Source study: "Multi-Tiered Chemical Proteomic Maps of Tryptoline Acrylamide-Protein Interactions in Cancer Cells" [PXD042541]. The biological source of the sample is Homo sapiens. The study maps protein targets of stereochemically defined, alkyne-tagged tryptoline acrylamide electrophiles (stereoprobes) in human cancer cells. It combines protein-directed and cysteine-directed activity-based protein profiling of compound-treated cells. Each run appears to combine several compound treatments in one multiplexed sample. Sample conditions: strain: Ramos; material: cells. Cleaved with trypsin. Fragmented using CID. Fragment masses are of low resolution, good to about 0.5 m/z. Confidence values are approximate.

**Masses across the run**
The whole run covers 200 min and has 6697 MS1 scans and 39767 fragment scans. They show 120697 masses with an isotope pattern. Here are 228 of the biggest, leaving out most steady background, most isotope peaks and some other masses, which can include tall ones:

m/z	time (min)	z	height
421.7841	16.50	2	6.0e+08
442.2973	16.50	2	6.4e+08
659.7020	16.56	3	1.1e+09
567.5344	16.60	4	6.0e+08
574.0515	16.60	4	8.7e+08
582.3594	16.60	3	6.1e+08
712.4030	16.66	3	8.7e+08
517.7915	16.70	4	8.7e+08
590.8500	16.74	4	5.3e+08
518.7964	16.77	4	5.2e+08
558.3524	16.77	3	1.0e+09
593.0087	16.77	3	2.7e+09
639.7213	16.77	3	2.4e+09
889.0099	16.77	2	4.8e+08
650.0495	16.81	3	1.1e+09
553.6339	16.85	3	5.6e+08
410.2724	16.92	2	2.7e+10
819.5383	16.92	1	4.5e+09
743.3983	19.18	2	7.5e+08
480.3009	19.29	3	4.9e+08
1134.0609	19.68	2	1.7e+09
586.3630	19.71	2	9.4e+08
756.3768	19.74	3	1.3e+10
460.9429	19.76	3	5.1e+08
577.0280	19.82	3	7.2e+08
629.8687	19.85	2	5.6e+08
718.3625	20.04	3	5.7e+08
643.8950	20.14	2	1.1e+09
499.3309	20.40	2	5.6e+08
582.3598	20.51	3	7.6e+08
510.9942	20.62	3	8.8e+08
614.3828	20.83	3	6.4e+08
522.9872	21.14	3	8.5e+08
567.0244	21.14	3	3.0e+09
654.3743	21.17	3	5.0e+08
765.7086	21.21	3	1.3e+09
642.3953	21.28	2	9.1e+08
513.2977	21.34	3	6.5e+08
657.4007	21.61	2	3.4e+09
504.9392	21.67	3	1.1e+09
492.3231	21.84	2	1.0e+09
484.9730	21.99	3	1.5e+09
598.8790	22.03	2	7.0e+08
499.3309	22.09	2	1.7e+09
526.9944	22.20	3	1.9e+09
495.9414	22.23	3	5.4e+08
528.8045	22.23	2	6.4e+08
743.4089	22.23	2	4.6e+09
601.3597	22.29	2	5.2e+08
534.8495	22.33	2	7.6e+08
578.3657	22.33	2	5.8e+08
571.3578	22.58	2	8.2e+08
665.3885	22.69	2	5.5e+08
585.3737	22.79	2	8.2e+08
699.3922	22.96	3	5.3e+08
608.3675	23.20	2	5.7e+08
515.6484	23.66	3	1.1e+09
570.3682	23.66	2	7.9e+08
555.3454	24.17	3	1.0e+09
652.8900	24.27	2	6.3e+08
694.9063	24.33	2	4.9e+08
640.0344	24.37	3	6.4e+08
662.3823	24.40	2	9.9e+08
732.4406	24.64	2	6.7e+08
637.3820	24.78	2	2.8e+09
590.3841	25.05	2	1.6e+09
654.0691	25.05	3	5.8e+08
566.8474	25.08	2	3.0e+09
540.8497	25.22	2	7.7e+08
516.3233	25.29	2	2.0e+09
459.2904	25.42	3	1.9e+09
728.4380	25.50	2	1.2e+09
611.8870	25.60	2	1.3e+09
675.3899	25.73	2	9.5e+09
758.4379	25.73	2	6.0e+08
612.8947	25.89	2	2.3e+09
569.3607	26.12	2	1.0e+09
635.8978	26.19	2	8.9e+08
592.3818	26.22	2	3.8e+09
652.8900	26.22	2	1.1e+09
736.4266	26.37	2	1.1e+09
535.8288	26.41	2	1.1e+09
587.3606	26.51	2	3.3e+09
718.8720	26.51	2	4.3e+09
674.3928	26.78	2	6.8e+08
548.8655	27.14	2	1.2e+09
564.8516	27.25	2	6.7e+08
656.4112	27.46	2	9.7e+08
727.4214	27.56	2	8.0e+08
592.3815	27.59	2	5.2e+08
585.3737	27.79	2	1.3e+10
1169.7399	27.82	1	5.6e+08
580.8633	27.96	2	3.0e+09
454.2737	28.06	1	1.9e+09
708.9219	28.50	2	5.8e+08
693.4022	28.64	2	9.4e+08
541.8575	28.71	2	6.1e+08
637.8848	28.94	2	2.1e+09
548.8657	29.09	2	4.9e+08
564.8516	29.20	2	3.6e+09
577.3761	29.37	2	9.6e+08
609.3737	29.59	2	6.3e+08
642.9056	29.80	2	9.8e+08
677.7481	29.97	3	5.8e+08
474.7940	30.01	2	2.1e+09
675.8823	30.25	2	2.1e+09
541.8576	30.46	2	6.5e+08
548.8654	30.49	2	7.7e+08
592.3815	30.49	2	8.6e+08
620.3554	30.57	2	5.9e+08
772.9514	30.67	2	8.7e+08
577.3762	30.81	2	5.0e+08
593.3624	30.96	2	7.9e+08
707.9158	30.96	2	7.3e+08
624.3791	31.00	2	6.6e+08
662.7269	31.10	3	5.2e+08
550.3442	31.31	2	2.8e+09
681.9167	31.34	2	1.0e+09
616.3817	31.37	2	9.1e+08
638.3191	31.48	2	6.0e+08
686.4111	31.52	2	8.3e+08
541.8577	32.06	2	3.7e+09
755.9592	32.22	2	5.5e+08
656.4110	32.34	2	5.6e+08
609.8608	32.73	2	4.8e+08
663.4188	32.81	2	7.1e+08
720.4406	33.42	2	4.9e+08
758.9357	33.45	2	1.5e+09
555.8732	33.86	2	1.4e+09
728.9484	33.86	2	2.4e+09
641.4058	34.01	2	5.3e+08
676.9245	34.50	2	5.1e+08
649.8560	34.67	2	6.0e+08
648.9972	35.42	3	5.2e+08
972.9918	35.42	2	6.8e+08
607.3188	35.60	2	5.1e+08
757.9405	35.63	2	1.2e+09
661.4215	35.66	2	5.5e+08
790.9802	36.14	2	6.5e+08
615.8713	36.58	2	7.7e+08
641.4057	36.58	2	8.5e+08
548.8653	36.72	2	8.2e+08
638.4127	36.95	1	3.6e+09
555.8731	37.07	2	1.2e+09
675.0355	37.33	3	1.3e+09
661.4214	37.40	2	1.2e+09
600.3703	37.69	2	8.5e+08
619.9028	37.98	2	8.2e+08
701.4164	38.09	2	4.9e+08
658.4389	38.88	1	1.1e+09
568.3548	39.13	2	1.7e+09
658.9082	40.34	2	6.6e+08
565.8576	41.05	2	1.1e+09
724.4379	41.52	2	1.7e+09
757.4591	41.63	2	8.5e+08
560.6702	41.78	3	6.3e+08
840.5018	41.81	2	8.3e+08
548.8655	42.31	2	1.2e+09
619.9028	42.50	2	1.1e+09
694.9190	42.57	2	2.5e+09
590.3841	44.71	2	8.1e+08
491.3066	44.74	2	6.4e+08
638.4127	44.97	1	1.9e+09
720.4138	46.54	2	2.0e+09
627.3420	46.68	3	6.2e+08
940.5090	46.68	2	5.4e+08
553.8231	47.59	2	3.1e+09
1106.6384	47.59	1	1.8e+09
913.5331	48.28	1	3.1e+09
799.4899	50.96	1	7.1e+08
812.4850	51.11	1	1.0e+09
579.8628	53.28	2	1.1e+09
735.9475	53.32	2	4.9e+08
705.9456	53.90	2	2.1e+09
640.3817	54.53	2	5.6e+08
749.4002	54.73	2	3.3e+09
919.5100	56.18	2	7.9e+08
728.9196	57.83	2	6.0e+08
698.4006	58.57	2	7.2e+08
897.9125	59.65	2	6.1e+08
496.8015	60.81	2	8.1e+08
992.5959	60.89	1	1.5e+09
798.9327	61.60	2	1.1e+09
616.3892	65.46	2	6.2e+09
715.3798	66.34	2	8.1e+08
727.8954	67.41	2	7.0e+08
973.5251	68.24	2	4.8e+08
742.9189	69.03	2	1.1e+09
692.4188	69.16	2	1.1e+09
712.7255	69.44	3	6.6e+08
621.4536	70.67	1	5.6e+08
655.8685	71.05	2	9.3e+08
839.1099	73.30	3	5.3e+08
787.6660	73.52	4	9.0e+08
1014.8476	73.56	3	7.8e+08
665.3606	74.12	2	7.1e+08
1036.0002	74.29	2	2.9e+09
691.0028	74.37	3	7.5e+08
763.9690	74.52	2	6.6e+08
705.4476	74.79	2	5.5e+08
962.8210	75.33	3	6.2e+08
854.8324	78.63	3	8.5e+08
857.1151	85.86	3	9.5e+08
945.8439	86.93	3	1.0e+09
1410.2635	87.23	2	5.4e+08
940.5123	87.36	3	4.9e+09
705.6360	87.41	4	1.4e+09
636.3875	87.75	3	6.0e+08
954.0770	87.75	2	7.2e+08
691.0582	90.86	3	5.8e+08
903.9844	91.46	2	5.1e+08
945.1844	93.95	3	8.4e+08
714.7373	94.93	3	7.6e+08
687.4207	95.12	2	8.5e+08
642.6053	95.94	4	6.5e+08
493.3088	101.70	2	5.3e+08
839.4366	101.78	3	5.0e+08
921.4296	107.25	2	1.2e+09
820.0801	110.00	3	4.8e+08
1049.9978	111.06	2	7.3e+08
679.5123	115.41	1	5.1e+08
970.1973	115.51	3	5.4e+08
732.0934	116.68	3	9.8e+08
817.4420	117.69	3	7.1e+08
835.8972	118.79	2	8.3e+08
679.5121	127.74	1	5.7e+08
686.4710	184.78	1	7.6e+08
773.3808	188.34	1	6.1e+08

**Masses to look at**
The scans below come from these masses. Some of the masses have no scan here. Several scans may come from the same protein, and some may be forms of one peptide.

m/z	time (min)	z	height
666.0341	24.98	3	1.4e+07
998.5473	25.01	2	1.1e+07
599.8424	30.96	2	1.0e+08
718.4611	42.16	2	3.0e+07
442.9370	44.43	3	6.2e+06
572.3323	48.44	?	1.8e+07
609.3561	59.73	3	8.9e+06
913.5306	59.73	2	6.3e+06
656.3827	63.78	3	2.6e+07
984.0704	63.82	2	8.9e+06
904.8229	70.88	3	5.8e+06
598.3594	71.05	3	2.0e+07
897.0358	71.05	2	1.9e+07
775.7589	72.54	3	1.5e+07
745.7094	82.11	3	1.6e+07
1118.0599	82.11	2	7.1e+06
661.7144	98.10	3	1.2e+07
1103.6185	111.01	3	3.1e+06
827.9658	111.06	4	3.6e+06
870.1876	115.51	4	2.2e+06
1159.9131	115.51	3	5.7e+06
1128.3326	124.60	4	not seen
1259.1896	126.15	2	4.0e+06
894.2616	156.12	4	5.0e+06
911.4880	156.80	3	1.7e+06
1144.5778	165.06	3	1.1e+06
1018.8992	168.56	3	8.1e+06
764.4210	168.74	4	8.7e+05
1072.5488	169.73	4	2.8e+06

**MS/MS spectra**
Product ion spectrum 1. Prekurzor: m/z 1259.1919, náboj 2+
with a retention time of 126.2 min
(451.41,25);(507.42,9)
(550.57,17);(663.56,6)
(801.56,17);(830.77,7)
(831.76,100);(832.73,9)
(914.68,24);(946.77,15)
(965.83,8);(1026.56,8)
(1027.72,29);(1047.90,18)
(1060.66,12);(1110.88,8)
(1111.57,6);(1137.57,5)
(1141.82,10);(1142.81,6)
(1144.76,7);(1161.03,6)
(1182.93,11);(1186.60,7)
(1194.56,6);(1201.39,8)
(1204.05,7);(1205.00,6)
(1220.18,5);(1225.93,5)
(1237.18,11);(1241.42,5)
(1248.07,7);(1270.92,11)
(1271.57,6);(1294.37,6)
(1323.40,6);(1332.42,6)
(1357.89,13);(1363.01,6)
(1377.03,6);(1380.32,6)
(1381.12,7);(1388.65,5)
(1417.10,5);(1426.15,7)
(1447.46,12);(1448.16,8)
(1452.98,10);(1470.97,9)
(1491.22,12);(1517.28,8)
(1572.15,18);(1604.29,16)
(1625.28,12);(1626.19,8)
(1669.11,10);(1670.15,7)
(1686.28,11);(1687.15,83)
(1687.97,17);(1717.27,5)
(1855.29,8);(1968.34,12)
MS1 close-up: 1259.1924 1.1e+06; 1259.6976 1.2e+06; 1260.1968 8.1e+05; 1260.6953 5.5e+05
Ion assignments: y1 at 451.41; y2 at 550.57; y3 at 663.56; y5 at 831.76; y6 at 946.77; y7 at 1047.90; y8 at 1161.03; y9 at 1248.07; y10 at 1377.03; y11 at 1491.22; y12 at 1604.29; y13 at 1717.27; b2 at 507.42; b4 at 801.56; b5 at 914.68; b6 at 1027.72; b7 at 1141.82; b8 at 1270.92; b9 at 1357.89; b10 at 1470.97; b11 at 1572.15; b12 at 1687.15; b14 at 1855.29; b15 at 1968.34; b10-18 at 1452.98; b12-18 at 1669.11; y5 13C at 832.73; b7 13C at 1142.81; b12 13C at 1687.97
Top hit: (tmtpro)-SDMYILNESLTDPAIVK(tmtpro)
How sure: 0.99
Other possibilities: nothing close
From: Exosome complex component 10 (EXOSC10, Q01780)

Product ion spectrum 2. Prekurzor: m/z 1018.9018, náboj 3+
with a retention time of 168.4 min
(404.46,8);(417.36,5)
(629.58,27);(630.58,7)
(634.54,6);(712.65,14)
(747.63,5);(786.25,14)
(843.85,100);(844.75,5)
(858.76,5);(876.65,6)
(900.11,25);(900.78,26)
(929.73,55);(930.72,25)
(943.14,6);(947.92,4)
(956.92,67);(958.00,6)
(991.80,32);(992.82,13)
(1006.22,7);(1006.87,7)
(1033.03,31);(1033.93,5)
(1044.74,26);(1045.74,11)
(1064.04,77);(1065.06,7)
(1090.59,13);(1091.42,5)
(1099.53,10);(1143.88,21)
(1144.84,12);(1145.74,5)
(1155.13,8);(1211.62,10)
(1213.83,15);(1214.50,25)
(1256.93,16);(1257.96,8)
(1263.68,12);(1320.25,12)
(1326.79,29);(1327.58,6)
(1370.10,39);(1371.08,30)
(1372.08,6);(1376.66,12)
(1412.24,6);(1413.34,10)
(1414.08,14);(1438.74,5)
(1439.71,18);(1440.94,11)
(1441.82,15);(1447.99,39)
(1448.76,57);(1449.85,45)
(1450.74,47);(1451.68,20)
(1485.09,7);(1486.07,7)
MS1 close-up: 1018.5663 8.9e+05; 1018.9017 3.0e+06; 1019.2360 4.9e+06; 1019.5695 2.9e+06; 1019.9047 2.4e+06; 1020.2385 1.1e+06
Ion assignments: y3 at 417.36; y5 at 629.58; y8 at 929.73; y9 at 1044.74; y10 at 1143.88; y11 at 1256.93; y12 at 1370.10; y13 at 1485.09; y15^2+ at 1033.03; y18^2+ at 1211.62; b1 at 404.46; b3 at 634.54; b4 at 747.63; b5 at 876.65; b6 at 991.80; b7^2+ at 712.65; b8^2+ at 786.25; b9^2+ at 843.85; b10^2+ at 900.11; b11^2+ at 956.92; b12^2+ at 1006.22; b13^2+ at 1064.04; b14^2+ at 1099.53; b16^2+ at 1213.83; b17^2+ at 1263.68; b19^2+ at 1376.66; b11-18^2+ at 947.92; y16^2+ or b14-18^2+ at 1090.59; y5 13C at 630.58; y8 13C at 930.72; b6 13C at 992.82; y9 13C at 1045.74; y10 13C at 1144.84; y11 13C at 1257.96; y12 13C at 1371.08; y13 13C at 1486.07
Top hit: (tmtpro)-VTELEDK(tmtpro)FDLLVDANDVILER
How sure: 0.99
Other possibilities: nothing close
From: Exosome complex component 10 (EXOSC10, Q01780)

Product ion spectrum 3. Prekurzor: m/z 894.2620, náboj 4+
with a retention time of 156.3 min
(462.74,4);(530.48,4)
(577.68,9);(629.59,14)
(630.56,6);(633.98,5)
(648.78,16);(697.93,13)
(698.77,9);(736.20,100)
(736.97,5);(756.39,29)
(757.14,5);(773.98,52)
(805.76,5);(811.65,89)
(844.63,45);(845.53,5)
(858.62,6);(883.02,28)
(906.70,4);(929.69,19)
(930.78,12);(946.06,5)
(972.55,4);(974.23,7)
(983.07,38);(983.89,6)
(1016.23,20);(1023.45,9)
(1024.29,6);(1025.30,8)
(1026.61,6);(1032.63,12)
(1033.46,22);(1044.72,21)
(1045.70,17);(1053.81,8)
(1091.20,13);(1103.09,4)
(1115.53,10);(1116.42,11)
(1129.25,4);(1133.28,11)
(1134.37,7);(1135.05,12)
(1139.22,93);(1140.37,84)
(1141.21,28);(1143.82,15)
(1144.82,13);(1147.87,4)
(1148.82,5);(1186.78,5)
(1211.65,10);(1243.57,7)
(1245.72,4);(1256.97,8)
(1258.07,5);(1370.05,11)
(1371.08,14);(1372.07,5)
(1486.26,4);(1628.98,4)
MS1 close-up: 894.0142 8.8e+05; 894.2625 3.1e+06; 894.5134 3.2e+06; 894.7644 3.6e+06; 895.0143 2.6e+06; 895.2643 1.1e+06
Against scan 2, the neutral mass is about 519.34 Da heavier. Shared peaks include that scan's y5, y8, y9, y10, y12, y15^2+ and y18^2+.
Ion assignments: y4 at 530.48; y5 at 629.59; y7 at 858.62; y8 at 929.69; y9 at 1044.72; y10 at 1143.82; y12 at 1370.05; y15^2+ at 1032.63; y18^2+ at 1211.65; b3^2+ at 462.74; b5^2+ at 577.68; b6^2+ at 633.98; b8^2+ at 756.39; b11^3+ at 736.20; b14^3+ at 844.63; b21^3+ at 1091.20; y9-18 at 1026.61; y5 13C at 630.56; y8 13C at 930.78; y9 13C at 1045.70; y10 13C at 1144.82
Top hit: (tmtpro)-SK(tmtpro)VTELEDK(tmtpro)FDLLVDANDVILER
How sure: 0.99
Other possibilities: nothing close
From: Exosome complex component 10 (EXOSC10, Q01780)

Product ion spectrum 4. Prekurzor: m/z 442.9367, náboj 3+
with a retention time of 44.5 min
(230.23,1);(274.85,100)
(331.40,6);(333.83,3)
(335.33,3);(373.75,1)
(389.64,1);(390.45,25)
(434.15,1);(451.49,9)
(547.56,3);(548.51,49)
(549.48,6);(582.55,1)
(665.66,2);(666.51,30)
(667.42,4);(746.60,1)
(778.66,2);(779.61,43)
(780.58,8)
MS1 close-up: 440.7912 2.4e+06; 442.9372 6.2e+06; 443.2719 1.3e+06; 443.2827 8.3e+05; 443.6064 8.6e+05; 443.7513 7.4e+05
Ion assignments: none
Top hit: unidentified

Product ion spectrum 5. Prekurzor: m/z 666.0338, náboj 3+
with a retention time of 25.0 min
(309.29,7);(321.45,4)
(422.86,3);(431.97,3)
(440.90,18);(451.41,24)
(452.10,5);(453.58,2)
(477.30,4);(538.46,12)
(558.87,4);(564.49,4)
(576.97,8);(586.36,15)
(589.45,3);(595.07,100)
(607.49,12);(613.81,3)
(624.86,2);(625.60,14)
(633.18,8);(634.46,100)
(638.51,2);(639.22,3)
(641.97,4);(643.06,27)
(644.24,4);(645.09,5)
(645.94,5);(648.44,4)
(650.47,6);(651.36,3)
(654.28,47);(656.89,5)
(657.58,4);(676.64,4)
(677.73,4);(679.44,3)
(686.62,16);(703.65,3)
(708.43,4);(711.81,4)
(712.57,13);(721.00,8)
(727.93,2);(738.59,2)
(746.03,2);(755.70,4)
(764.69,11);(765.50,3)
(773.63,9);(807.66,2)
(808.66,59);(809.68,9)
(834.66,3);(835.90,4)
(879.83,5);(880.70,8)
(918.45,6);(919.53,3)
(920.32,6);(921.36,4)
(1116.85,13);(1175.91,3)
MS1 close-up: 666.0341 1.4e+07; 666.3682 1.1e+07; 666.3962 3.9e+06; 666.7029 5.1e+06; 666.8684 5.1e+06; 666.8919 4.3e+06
Ion assignments: y1 at 451.41; y2 at 538.46; y3 at 625.60; y4 at 712.57; y6 at 880.70; y6^2+ at 440.90; y9^2+ at 595.07; b4 at 679.44; b5 at 808.66; b8 at 1116.85; b10^2+ at 643.06; b11^2+ at 686.62; b13^2+ at 773.63; b12-18^2+ at 721.00; b13-18^2+ at 764.69; a3 at 564.49; b9^2+ or y3-18 at 607.49; b5 13C at 809.68
Top hit: (tmtpro)-VTSSEPPNPASSSK(tmtpro)
How sure: 0.99
Other possibilities: nothing close
From: UBX domain-containing protein 4 (UBXN4, Q92575)

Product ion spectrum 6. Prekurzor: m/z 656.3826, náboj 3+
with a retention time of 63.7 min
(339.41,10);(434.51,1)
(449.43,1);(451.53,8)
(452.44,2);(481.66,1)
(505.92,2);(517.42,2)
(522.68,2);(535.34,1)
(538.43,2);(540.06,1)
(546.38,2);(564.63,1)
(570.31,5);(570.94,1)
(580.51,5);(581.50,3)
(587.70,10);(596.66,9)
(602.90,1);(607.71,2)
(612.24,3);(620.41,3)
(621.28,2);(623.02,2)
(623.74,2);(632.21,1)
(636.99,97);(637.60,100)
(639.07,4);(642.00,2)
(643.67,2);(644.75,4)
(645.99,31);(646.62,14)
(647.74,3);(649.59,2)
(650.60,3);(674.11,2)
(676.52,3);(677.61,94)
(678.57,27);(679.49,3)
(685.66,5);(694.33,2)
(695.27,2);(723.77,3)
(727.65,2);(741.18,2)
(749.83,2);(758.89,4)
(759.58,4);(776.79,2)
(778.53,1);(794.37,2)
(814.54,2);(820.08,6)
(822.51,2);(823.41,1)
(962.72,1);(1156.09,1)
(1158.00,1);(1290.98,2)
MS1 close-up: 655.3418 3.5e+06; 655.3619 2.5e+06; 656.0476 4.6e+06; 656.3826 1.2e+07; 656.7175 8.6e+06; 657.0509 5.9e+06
Ion assignments: y1 at 451.53; y2 at 580.51; y3 at 677.61; y3^2+ at 339.41; b3 at 620.41; b10^2+ at 596.66; b11 at 1290.98; b11^2+ at 645.99; b10-18^2+ at 587.70; b11-18^2+ at 636.99; b12-18^2+ at 685.66; precursor-18^3+ at 650.60; y1 13C at 452.44; y3 13C at 678.57
Top hit: (tmtpro)-ISDTGLAAGTVPEK(tmtpro)
How sure: 0.99
Other possibilities: nothing close
From: Lysine-specific demethylase 3B (KDM3B, Q7LBC6)

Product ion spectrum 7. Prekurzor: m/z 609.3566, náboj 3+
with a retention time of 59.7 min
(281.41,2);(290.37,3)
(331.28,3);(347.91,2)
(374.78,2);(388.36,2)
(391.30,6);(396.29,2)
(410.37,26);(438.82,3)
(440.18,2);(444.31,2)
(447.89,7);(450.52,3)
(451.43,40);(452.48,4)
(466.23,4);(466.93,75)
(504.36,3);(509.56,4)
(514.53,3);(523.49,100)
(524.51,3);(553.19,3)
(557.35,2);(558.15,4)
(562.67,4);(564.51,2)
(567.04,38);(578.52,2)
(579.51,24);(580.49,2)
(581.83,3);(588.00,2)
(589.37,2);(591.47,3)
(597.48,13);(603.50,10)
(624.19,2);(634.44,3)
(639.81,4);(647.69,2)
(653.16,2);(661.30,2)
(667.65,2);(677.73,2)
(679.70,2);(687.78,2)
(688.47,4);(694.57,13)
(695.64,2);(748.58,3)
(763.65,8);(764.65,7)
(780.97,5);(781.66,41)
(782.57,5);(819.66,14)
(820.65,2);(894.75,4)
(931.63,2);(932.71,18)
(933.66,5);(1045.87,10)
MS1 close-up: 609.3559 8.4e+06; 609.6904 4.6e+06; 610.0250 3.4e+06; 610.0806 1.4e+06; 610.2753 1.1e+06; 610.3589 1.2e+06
Ion assignments: y1 at 451.43; y2 at 579.51; y2^2+ at 290.37; y3 at 694.57; y4 at 781.66; y5 at 894.75; y5^2+ at 447.89; b3 at 634.44; b4 at 748.58; b5 at 819.66; b5^2+ at 410.37; b6 at 932.71; b6^2+ at 466.93; b7 at 1045.87; b7^2+ at 523.49; b8^2+ at 567.04; y4-18 at 763.65; precursor-18^3+ at 603.50; y1 13C at 452.48; y2 13C at 580.49; y3 13C at 695.64; y4 13C at 782.57; b5 13C at 820.65; b6 13C at 933.66
Top hit: (tmtpro)-ETVNALISDQK(tmtpro)
How sure: 0.99
Other possibilities: nothing close
From: Lysine-specific demethylase 3B (KDM3B, Q7LBC6)

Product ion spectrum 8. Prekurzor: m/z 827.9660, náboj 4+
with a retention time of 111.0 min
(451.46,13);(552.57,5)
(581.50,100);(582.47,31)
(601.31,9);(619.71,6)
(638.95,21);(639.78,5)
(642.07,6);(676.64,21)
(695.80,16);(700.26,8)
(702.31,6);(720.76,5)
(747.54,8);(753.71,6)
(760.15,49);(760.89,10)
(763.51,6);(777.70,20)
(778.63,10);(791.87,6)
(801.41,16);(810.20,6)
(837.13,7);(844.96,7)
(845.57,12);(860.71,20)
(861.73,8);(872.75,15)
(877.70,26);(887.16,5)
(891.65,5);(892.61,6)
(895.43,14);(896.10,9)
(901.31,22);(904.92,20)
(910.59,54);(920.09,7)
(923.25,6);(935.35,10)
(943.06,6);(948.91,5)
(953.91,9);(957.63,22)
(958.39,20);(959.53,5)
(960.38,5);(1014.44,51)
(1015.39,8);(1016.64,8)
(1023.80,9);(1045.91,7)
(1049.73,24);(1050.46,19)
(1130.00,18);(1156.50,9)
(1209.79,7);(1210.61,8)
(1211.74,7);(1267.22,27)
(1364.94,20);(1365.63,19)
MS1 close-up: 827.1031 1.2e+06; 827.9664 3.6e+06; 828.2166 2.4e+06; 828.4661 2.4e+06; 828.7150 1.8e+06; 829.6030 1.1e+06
Ion assignments: y5 at 581.50; y7 at 777.70; y8 at 891.65; y11^2+ at 642.07; y16^2+ at 896.10; b4 at 747.54; b5 at 860.71; b7^2+ at 695.80; b8^2+ at 760.15; b10^2+ at 872.75; b11^2+ at 901.31; b13^2+ at 1014.44; b14^2+ at 1049.73; b15^2+ at 1130.00; b16^2+ at 1209.79; b19^2+ at 1364.94; b6 or b12^2+ at 957.63; y5 13C at 582.47; y7 13C at 778.63; b5 13C at 861.73
Top hit: (tmtpro)-IAEELPK(tmtpro)EPQGIIAC(cam)C(cam)NPVPPLVR
How sure: 0.99
Other possibilities: nothing close
From: Exosome complex component 10 (EXOSC10, Q01780)

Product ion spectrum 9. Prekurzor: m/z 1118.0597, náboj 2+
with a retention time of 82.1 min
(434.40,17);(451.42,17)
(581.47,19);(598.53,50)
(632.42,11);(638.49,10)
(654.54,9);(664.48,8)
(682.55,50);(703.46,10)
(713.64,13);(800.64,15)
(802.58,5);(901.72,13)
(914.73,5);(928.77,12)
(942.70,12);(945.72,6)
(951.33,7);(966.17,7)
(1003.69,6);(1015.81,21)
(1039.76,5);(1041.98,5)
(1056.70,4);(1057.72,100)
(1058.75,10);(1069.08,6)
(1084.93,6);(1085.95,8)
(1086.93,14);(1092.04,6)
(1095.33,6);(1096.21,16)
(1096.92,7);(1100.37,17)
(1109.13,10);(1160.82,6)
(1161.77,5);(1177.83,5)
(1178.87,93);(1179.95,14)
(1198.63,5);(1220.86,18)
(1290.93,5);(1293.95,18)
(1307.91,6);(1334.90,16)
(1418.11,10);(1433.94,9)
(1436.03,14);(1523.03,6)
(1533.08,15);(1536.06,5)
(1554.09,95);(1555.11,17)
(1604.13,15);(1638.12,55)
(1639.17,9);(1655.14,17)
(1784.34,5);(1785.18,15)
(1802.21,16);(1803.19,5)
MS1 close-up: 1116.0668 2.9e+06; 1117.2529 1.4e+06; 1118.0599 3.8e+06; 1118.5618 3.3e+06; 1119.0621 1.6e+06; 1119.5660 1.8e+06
Ion assignments: y1 at 451.42; y2 at 598.53; y3 at 713.64; y4 at 800.64; y5 at 928.77; y6 at 1015.81; y7 at 1178.87; y8 at 1293.95; y10 at 1554.09; y11 at 1655.14; y12 at 1802.21; y12^2+ at 901.72; b1 at 434.40; b2 at 581.47; b3 at 682.55; b5 at 942.70; b6 at 1057.72; b7 at 1220.86; b8 at 1307.91; b9 at 1436.03; b10 at 1523.03; b11 at 1638.12; y7-18 at 1160.82; y10-18 at 1536.06; b3-18 at 664.48; b6-18 at 1039.76; b8-17 at 1290.93; b9-18 at 1418.11; a3 at 654.54; a5 at 914.73; b12 or y12-17 at 1785.18; precursor-18^2+ at 1109.13; b6 13C at 1058.75; y7 13C at 1179.95; y10 13C at 1555.11; b11 13C at 1639.17; y12 13C at 1803.19
Top hit: (tmtpro)-EFTPYDYSQSDFK(tmtpro)
How sure: 0.99
Other possibilities: nothing close
From: Exosome complex component 10 (EXOSC10, Q01780)

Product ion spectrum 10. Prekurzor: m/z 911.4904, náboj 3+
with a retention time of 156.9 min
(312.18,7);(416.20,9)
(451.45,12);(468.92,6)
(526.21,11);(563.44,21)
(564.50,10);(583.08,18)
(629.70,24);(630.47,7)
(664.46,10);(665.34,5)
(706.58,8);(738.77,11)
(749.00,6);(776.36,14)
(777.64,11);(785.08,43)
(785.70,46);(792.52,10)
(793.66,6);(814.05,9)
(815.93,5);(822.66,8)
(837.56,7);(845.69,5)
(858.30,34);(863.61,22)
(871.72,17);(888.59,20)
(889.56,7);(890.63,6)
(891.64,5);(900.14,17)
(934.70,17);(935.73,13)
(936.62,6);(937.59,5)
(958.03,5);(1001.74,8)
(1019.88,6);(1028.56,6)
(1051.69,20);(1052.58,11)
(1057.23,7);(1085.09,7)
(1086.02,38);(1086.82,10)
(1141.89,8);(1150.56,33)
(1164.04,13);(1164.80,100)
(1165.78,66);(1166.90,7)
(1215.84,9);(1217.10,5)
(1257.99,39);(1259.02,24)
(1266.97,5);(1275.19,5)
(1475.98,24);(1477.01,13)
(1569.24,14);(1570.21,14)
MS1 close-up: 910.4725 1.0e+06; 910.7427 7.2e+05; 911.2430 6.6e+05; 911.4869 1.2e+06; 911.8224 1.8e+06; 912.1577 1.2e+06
Ion assignments: y4 at 563.44; y5 at 664.46; y6 at 792.52; y7 at 863.61; y8 at 934.70; y11 at 1257.99; y11^2+ at 629.70; y14 at 1569.24; y14^2+ at 785.08; b5 at 837.56; b7 at 1051.69; b8 at 1164.80; b8^2+ at 583.08; b11 at 1475.98; b11^2+ at 738.77; b14^2+ at 900.14; b18^2+ at 1086.02; b20^2+ at 1215.84; y7-18 at 845.69; y14-18^2+ at 776.36; b19-18^2+ at 1150.56; y4 13C at 564.50; y5 13C at 665.34; y6 13C at 793.66; b7 13C at 1052.58; b8 13C at 1165.78; y11 13C at 1259.02; b11 13C at 1477.01; y14 13C at 1570.21
Top hit: (tmtpro)-STDDNVDIPDVPLLAAQTFIQR
How sure: 0.99
Other possibilities: nothing close
From: DENN domain-containing protein 3 (DENND3, A2RUS2)

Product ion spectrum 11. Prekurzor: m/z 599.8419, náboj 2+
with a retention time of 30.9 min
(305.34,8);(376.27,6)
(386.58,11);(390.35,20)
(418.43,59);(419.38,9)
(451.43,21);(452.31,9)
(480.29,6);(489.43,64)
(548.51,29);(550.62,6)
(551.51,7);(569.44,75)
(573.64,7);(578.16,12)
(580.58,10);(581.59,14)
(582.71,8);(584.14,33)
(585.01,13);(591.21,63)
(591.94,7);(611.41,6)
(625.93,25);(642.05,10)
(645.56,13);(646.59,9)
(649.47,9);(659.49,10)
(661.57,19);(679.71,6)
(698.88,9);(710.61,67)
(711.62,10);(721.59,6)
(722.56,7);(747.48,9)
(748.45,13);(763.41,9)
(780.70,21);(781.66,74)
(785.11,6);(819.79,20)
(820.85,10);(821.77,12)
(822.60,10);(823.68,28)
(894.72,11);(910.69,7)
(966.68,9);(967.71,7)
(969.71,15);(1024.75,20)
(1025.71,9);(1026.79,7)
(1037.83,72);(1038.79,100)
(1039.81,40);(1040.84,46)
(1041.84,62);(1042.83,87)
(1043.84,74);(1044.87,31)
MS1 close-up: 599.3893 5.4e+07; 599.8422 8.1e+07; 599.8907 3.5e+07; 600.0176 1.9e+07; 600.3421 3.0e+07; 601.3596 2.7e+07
Ion assignments: y3 at 376.27; y4 at 489.43; y6 at 781.66; b1 at 418.43; b2 at 581.59; b3 at 710.61; b4 at 823.68; b5 at 910.69; b6 at 1024.75; precursor-18^2+ at 591.21; b1 13C at 419.38; b3 13C at 711.62; b6 13C at 1025.71
Top hit: (tmtpro)-IYEISNR
How sure: 0.98
Other possibilities: nothing close
From: Exosome complex component 10 (EXOSC10, Q01780)

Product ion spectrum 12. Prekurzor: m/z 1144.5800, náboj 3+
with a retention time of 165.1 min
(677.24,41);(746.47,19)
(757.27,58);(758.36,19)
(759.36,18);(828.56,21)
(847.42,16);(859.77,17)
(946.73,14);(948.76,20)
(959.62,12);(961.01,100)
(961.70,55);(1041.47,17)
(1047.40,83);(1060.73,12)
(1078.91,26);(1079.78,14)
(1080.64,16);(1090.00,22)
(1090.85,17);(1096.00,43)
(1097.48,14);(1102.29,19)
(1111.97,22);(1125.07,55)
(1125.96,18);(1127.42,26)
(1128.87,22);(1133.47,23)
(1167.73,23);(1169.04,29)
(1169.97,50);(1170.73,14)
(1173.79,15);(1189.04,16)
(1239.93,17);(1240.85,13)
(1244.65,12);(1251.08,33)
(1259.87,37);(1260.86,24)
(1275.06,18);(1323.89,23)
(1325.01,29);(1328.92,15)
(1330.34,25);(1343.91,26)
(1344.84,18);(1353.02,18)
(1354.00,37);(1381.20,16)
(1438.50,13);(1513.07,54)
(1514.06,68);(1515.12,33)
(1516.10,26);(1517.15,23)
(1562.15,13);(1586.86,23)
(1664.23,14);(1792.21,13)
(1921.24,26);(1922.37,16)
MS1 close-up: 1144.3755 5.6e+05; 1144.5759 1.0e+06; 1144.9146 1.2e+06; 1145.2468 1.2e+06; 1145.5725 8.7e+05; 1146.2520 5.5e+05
Ion assignments: y6 at 746.47; y7 at 859.77; y10 at 1189.04; y11 at 1259.87; y14 at 1513.07; y14^2+ at 757.27; y19^2+ at 1097.48; b6 at 948.76; b7 at 1111.97; b8 at 1239.93; b9 at 1353.02; b9^2+ at 677.24; b21^2+ at 1343.91; b8 13C at 1240.85; y11 13C at 1260.86
Top hit: (tmtpro)-ANPVFDYQLYFQEPGVAEAELEQNLSR
How sure: 0.90
Other possibilities: nothing close
From: Bifunctional epoxide hydrolase 2 (EPHX2, P34913)

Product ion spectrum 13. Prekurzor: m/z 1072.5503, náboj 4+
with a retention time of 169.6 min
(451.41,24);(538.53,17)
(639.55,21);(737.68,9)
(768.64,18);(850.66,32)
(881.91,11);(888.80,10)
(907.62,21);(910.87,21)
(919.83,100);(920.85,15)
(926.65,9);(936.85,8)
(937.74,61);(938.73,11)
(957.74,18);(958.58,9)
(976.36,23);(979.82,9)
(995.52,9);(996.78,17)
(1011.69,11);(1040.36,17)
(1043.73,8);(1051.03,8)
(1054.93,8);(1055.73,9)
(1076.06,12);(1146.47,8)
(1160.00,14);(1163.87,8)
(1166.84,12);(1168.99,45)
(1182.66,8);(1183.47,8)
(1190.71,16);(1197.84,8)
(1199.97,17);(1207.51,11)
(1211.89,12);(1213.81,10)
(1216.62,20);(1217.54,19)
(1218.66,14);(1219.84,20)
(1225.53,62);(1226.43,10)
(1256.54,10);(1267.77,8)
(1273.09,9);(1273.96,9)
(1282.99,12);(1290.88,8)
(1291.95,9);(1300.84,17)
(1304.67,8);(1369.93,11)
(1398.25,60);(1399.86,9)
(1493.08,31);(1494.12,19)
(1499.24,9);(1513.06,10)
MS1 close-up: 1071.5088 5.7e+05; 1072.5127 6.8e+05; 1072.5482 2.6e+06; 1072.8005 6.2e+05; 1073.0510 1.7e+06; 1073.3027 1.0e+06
Ion assignments: y1 at 451.41; y2 at 538.53; y3 at 639.55; y4 at 768.64; y6 at 996.78; y8 at 1166.84; y15^2+ at 919.83; y16^2+ at 976.36; y19^2+ at 1182.66; y20^2+ at 1256.54; y21^2+ at 1291.95; b4 at 737.68; b5 at 850.66; b6 at 937.74; b9 at 1290.88; b11 at 1493.08; b18^2+ at 1168.99; b19^2+ at 1225.53; b20^2+ at 1273.96; b6 13C at 938.73; b11 13C at 1494.12
Top hit: (tmtpro)-VEGFLSPQQSDPDAM(ox)NLWIPSSSLAEGIDLETSK(tmtpro) picked at isotope +1
How sure: 0.55
Other possibilities: (tmtpro)-VEGFLSPQQSDPDAM(ox)N(deam)LWIPSSSLAEGIDLETSK(tmtpro), 0.30
From: Lysine-specific demethylase 3B (KDM3B, Q7LBC6)

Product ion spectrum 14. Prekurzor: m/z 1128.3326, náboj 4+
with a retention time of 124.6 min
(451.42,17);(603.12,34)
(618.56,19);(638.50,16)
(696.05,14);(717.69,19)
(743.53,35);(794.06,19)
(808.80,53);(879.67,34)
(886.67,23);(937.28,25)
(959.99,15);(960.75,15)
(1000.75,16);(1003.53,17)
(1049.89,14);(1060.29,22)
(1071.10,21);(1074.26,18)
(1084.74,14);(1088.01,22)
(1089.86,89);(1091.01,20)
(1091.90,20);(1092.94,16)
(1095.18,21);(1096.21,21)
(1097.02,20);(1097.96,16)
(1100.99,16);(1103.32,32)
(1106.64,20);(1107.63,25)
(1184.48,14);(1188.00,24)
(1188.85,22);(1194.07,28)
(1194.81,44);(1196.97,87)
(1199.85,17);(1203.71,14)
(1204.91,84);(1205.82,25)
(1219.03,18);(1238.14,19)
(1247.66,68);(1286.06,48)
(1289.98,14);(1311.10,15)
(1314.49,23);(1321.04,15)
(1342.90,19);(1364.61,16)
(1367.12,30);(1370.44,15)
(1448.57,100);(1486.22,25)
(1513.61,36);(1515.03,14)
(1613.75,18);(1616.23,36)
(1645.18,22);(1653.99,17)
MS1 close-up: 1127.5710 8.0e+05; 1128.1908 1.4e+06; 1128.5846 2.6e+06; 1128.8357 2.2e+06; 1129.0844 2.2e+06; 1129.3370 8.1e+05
Ion assignments: y1 at 451.42; y6 at 879.67; y8 at 1107.63; y9 at 1204.91; y9^2+ at 603.12; y12 at 1486.22; y12^2+ at 743.53; y15^2+ at 886.67; y16^2+ at 937.28; y21^2+ at 1196.97; y23^2+ at 1321.04; y24^2+ at 1364.61; y26^2+ at 1448.57; y30^2+ at 1613.75; b3 at 618.56; b4 at 717.69; b7 at 1089.86; b9 at 1286.06; b10 at 1342.90; b12 at 1515.03; b13 at 1616.23; b13^2+ at 808.80; b24^2+ at 1370.44; b27^2+ at 1513.61; b23-18^2+ at 1311.10; b30-18^2+ at 1645.18; y21-18^2+ or y9-17 at 1188.00; b30^2+ or y31-18^2+ at 1653.99; b7 13C at 1091.01; y9 13C at 1205.82
Top hit: (tmtpro)-TLVVQDEPVGGDTPASFTPYSTATGQTPLAPEVGGAENK(tmtpro)
How sure: 0.99
Other possibilities: nothing close
From: Lysine-specific demethylase 3B (KDM3B, Q7LBC6)

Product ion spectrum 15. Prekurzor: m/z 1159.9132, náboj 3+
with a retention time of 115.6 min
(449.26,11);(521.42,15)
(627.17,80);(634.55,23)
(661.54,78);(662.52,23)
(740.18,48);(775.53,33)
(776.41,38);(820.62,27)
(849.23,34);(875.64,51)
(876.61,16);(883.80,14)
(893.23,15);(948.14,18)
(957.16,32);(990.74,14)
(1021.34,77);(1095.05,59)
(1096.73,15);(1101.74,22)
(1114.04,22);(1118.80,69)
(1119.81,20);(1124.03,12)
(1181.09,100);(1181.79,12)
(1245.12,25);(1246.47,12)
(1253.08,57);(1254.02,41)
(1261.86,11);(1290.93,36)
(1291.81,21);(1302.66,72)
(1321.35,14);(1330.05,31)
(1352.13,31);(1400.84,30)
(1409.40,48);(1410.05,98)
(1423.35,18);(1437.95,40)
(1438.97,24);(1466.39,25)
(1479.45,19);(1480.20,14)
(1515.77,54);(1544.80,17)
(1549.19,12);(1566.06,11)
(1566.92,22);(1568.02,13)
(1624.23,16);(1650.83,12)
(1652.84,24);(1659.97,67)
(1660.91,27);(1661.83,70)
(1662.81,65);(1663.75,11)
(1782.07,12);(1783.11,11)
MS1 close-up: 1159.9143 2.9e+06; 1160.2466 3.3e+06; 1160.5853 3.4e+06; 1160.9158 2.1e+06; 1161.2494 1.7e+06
Ion assignments: y3 at 449.26; y5 at 661.54; y6 at 776.41; y7 at 875.64; y8 at 990.74; y9 at 1118.80; y11 at 1290.93; y12 at 1437.95; y13 at 1566.92; y15 at 1782.07; y20^2+ at 1330.05; y22^2+ at 1479.45; b2 at 521.42; b3 at 634.55; b4 at 820.62; b5 at 1253.08; b5^2+ at 627.17; b7^2+ at 740.18; b9^2+ at 849.23; b12^2+ at 1021.34; b13^2+ at 1095.05; b15^2+ at 1181.09; b16^2+ at 1245.12; b18^2+ at 1352.13; b19^2+ at 1409.40; b21^2+ at 1515.77; y9-17 at 1101.74; y5 13C at 662.52; y7 13C at 876.61; y9 13C at 1119.81; b5 13C at 1254.02; y11 13C at 1291.81; y12 13C at 1438.97; y13 13C at 1568.02; y15 13C at 1783.11
Top hit: (tmtpro)-SELWK(tmtpro)PEAFSQEFGDQDVDLVNC(cam)R
How sure: 0.99
Other possibilities: nothing close
From: Lysine-specific demethylase 3B (KDM3B, Q7LBC6)

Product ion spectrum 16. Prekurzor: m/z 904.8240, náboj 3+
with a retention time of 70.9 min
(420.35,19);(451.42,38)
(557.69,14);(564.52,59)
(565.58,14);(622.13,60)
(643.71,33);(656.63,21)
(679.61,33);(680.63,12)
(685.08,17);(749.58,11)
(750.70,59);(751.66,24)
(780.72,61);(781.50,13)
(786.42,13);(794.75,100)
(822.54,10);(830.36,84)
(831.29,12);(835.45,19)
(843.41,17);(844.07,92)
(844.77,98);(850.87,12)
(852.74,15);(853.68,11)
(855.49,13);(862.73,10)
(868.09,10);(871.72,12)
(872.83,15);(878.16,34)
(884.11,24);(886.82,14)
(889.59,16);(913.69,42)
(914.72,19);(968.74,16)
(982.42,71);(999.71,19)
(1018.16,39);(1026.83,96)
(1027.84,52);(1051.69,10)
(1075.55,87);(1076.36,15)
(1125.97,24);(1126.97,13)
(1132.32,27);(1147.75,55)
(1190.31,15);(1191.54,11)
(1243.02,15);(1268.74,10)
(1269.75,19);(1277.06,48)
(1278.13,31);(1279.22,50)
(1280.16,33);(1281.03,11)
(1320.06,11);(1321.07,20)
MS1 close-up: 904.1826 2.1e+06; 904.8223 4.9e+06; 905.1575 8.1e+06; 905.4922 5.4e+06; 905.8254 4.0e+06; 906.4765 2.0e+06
Ion assignments: y1 at 451.42; y2 at 564.52; y3 at 679.61; y4 at 750.70; y5 at 913.69; y6 at 1026.83; y7 at 1125.97; y9 at 1320.06; b1 at 420.35; b2 at 852.74; b3 at 999.71; b4^2+ at 557.69; b5 at 1243.02; b5^2+ at 622.13; b8^2+ at 794.75; b9^2+ at 844.07; b11^2+ at 982.42; y2 13C at 565.58; y3 13C at 680.63; y4 13C at 751.66; b2 13C at 853.68; y5 13C at 914.72; y6 13C at 1027.84; y7 13C at 1126.97
Top hit: (tmtpro)-DK(tmtpro)FNEC(triox)GHVLYADIK(tmtpro)
How sure: 0.85
Other possibilities: nothing close
From: Heterogeneous nuclear ribonucleoprotein M (HNRNPM, P52272)

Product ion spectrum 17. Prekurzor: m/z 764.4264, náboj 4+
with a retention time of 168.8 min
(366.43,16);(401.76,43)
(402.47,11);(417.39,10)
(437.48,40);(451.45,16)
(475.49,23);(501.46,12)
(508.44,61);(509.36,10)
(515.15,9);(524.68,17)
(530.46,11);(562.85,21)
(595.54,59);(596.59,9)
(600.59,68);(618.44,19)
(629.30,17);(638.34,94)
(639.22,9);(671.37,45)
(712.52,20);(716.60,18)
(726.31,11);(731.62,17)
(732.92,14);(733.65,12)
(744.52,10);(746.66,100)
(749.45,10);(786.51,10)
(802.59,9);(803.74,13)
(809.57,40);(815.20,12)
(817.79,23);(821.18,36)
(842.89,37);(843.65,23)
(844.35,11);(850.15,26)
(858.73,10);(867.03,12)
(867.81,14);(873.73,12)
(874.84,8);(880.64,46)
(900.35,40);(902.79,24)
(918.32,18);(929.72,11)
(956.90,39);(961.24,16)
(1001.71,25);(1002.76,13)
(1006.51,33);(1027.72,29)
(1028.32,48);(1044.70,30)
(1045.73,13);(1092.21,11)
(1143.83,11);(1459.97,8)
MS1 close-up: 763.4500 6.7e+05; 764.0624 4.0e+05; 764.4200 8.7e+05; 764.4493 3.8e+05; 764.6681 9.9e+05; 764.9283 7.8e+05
The same neutral mass as scan 2, in a different charge state and at about the same time. Shared peaks include scan 2's b7^2+, b10^2+, b11^2+, b12^2+, y3, y8 and y9.
Ion assignments: y3 at 417.39; y4 at 530.46; y6 at 744.52; y8 at 929.72; y9 at 1044.70; b7^2+ at 712.52; b10^2+ at 900.35; b11^2+ at 956.90; b12^2+ at 1006.51; y5 or y11^2+ at 629.30; y9 13C at 1045.73
Top hit: (tmtpro)-VTELEDK(tmtpro)FDLLVDANDVILER
How sure: 0.95
Other possibilities: nothing close
From: Exosome complex component 10 (EXOSC10, Q01780)

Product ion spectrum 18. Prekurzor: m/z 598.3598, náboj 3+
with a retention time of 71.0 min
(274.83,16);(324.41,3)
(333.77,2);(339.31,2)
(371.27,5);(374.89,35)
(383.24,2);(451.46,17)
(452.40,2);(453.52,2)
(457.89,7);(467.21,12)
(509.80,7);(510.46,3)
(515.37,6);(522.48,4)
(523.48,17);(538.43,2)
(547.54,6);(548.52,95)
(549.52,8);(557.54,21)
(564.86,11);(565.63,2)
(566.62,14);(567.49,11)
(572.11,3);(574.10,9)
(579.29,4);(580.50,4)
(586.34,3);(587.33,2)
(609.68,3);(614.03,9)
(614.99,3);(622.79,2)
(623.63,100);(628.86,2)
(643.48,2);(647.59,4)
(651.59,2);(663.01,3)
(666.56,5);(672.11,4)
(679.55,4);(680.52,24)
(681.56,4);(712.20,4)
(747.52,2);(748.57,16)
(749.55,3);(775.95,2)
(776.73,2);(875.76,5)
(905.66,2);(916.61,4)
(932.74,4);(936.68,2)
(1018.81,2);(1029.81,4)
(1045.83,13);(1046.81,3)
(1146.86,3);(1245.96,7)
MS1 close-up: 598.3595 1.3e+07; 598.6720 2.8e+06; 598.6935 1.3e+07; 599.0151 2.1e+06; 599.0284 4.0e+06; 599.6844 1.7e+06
Ion assignments: y1 at 451.46; y2 at 548.52; y2^2+ at 274.83; y3 at 647.59; y3^2+ at 324.41; y8^2+ at 557.54; y9^2+ at 614.03; y11^2+ at 712.20; b3 at 371.27; b6 at 680.52; b9 at 905.66; b11 at 1146.86; b11^2+ at 574.10; b12 at 1245.96; b12^2+ at 623.63; b13^2+ at 672.11; b11-18^2+ at 564.86; y1 13C at 452.40; y2 13C at 549.52; b6 13C at 681.56
Top hit: NQQPVLPAGLQVPK(tmtpro)
How sure: 0.99
Other possibilities: nothing close
From: Exosome complex component 10 (EXOSC10, Q01780)

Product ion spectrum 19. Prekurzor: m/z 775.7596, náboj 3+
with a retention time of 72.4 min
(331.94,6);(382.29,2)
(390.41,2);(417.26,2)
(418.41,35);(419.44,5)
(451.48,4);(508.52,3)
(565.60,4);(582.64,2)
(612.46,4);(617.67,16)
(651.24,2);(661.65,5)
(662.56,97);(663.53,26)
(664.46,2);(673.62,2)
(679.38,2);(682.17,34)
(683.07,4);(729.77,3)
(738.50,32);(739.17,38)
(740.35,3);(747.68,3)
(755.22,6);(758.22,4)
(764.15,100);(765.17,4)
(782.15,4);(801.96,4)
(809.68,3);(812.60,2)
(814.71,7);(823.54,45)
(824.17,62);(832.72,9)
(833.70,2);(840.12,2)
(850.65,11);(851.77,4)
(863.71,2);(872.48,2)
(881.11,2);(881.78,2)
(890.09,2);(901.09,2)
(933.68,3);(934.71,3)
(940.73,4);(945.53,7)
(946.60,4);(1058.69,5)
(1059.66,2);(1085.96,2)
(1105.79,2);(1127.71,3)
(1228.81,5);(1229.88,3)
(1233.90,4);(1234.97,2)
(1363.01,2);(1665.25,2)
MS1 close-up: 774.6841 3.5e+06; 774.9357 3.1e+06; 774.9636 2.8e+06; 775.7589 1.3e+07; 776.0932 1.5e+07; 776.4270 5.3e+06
Ion assignments: y1 at 451.48; y2 at 508.52; y3 at 565.60; y4 at 662.56; y4^2+ at 331.94; y6 at 850.65; b1 at 418.41; b3 at 612.46; b6 at 933.68; b8 at 1105.79; b10 at 1233.90; b10^2+ at 617.67; b11^2+ at 682.17; b12^2+ at 738.50; b13^2+ at 782.15; b14^2+ at 832.72; b15^2+ at 881.11; b14-18^2+ at 823.54; a1 at 390.41; a4 at 747.68; b1 13C at 419.44; y4 13C at 663.53; y6 13C at 851.77; b10 13C at 1234.97
Top hit: (tmtpro)-LPPYSAGDGAELSTPGGK(tmtpro)
How sure: 0.99
Other possibilities: nothing close
From: Ribosomal oxygenase 2 (RIOX2, Q8IUF8)

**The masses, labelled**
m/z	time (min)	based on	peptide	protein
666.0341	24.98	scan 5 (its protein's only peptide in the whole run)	(tmtpro)-VTSSEPPNPASSSK(tmtpro)	UBXN4 (rests on one peptide)
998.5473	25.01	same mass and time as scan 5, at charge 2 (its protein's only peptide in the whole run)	(tmtpro)-VTSSEPPNPASSSK(tmtpro)	UBXN4 (rests on one peptide)
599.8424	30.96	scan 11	(tmtpro)-IYEISNR	EXOSC10
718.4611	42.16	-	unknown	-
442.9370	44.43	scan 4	unknown	-
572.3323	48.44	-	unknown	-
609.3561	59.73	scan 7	(tmtpro)-ETVNALISDQK(tmtpro)	KDM3B
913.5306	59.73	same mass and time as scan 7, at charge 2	(tmtpro)-ETVNALISDQK(tmtpro)	KDM3B
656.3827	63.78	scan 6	(tmtpro)-ISDTGLAAGTVPEK(tmtpro)	KDM3B
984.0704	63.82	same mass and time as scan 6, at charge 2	(tmtpro)-ISDTGLAAGTVPEK(tmtpro)	KDM3B
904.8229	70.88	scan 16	(tmtpro)-DK(tmtpro)FNEC(triox)GHVLYADIK(tmtpro)	HNRNPM
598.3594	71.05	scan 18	NQQPVLPAGLQVPK(tmtpro)	EXOSC10
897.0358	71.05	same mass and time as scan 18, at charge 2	NQQPVLPAGLQVPK(tmtpro)	EXOSC10
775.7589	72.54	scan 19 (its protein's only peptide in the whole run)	(tmtpro)-LPPYSAGDGAELSTPGGK(tmtpro)	RIOX2 (rests on one peptide)
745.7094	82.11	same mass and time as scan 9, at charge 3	(tmtpro)-EFTPYDYSQSDFK(tmtpro)	EXOSC10
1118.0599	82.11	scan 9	(tmtpro)-EFTPYDYSQSDFK(tmtpro)	EXOSC10
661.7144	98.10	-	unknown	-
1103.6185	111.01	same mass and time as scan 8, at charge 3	(tmtpro)-IAEELPK(tmtpro)EPQGIIAC(cam)C(cam)NPVPPLVR	EXOSC10
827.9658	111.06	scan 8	(tmtpro)-IAEELPK(tmtpro)EPQGIIAC(cam)C(cam)NPVPPLVR	EXOSC10
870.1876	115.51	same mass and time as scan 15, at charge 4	(tmtpro)-SELWK(tmtpro)PEAFSQEFGDQDVDLVNC(cam)R	KDM3B
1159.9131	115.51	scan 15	(tmtpro)-SELWK(tmtpro)PEAFSQEFGDQDVDLVNC(cam)R	KDM3B
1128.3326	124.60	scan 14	(tmtpro)-TLVVQDEPVGGDTPASFTPYSTATGQTPLAPEVGGAENK(tmtpro)	KDM3B
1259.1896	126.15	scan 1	(tmtpro)-SDMYILNESLTDPAIVK(tmtpro)	EXOSC10
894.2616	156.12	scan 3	(tmtpro)-SK(tmtpro)VTELEDK(tmtpro)FDLLVDANDVILER	EXOSC10
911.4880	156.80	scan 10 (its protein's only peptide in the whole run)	(tmtpro)-STDDNVDIPDVPLLAAQTFIQR	DENND3 (rests on one peptide)
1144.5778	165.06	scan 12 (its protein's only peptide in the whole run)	(tmtpro)-ANPVFDYQLYFQEPGVAEAELEQNLSR	EPHX2 (rests on one peptide)
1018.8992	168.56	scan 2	(tmtpro)-VTELEDK(tmtpro)FDLLVDANDVILER	EXOSC10
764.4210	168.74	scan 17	(tmtpro)-VTELEDK(tmtpro)FDLLVDANDVILER	EXOSC10
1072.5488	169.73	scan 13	(tmtpro)-VEGFLSPQQSDPDAM(ox)NLWIPSSSLAEGIDLETSK(tmtpro) picked at isotope +1 (uncertain)	KDM3B

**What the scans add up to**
- Scans 1, 2, 3, 8, 9, 11, 17 and 18: 7 peptides of Exosome complex component 10 (EXOSC10, Q01780). These scans cover residues 101-123, 137-150, 347-363, 540-563, 717-723 and 814-826 of its 885 residues.
- Scans 6, 7, 13, 14 and 15: 5 peptides of Lysine-specific demethylase 3B (KDM3B, Q7LBC6). These scans cover residues 176-186, 366-404, 436-449, 955-988 and 1426-1449 of its 1761 residues.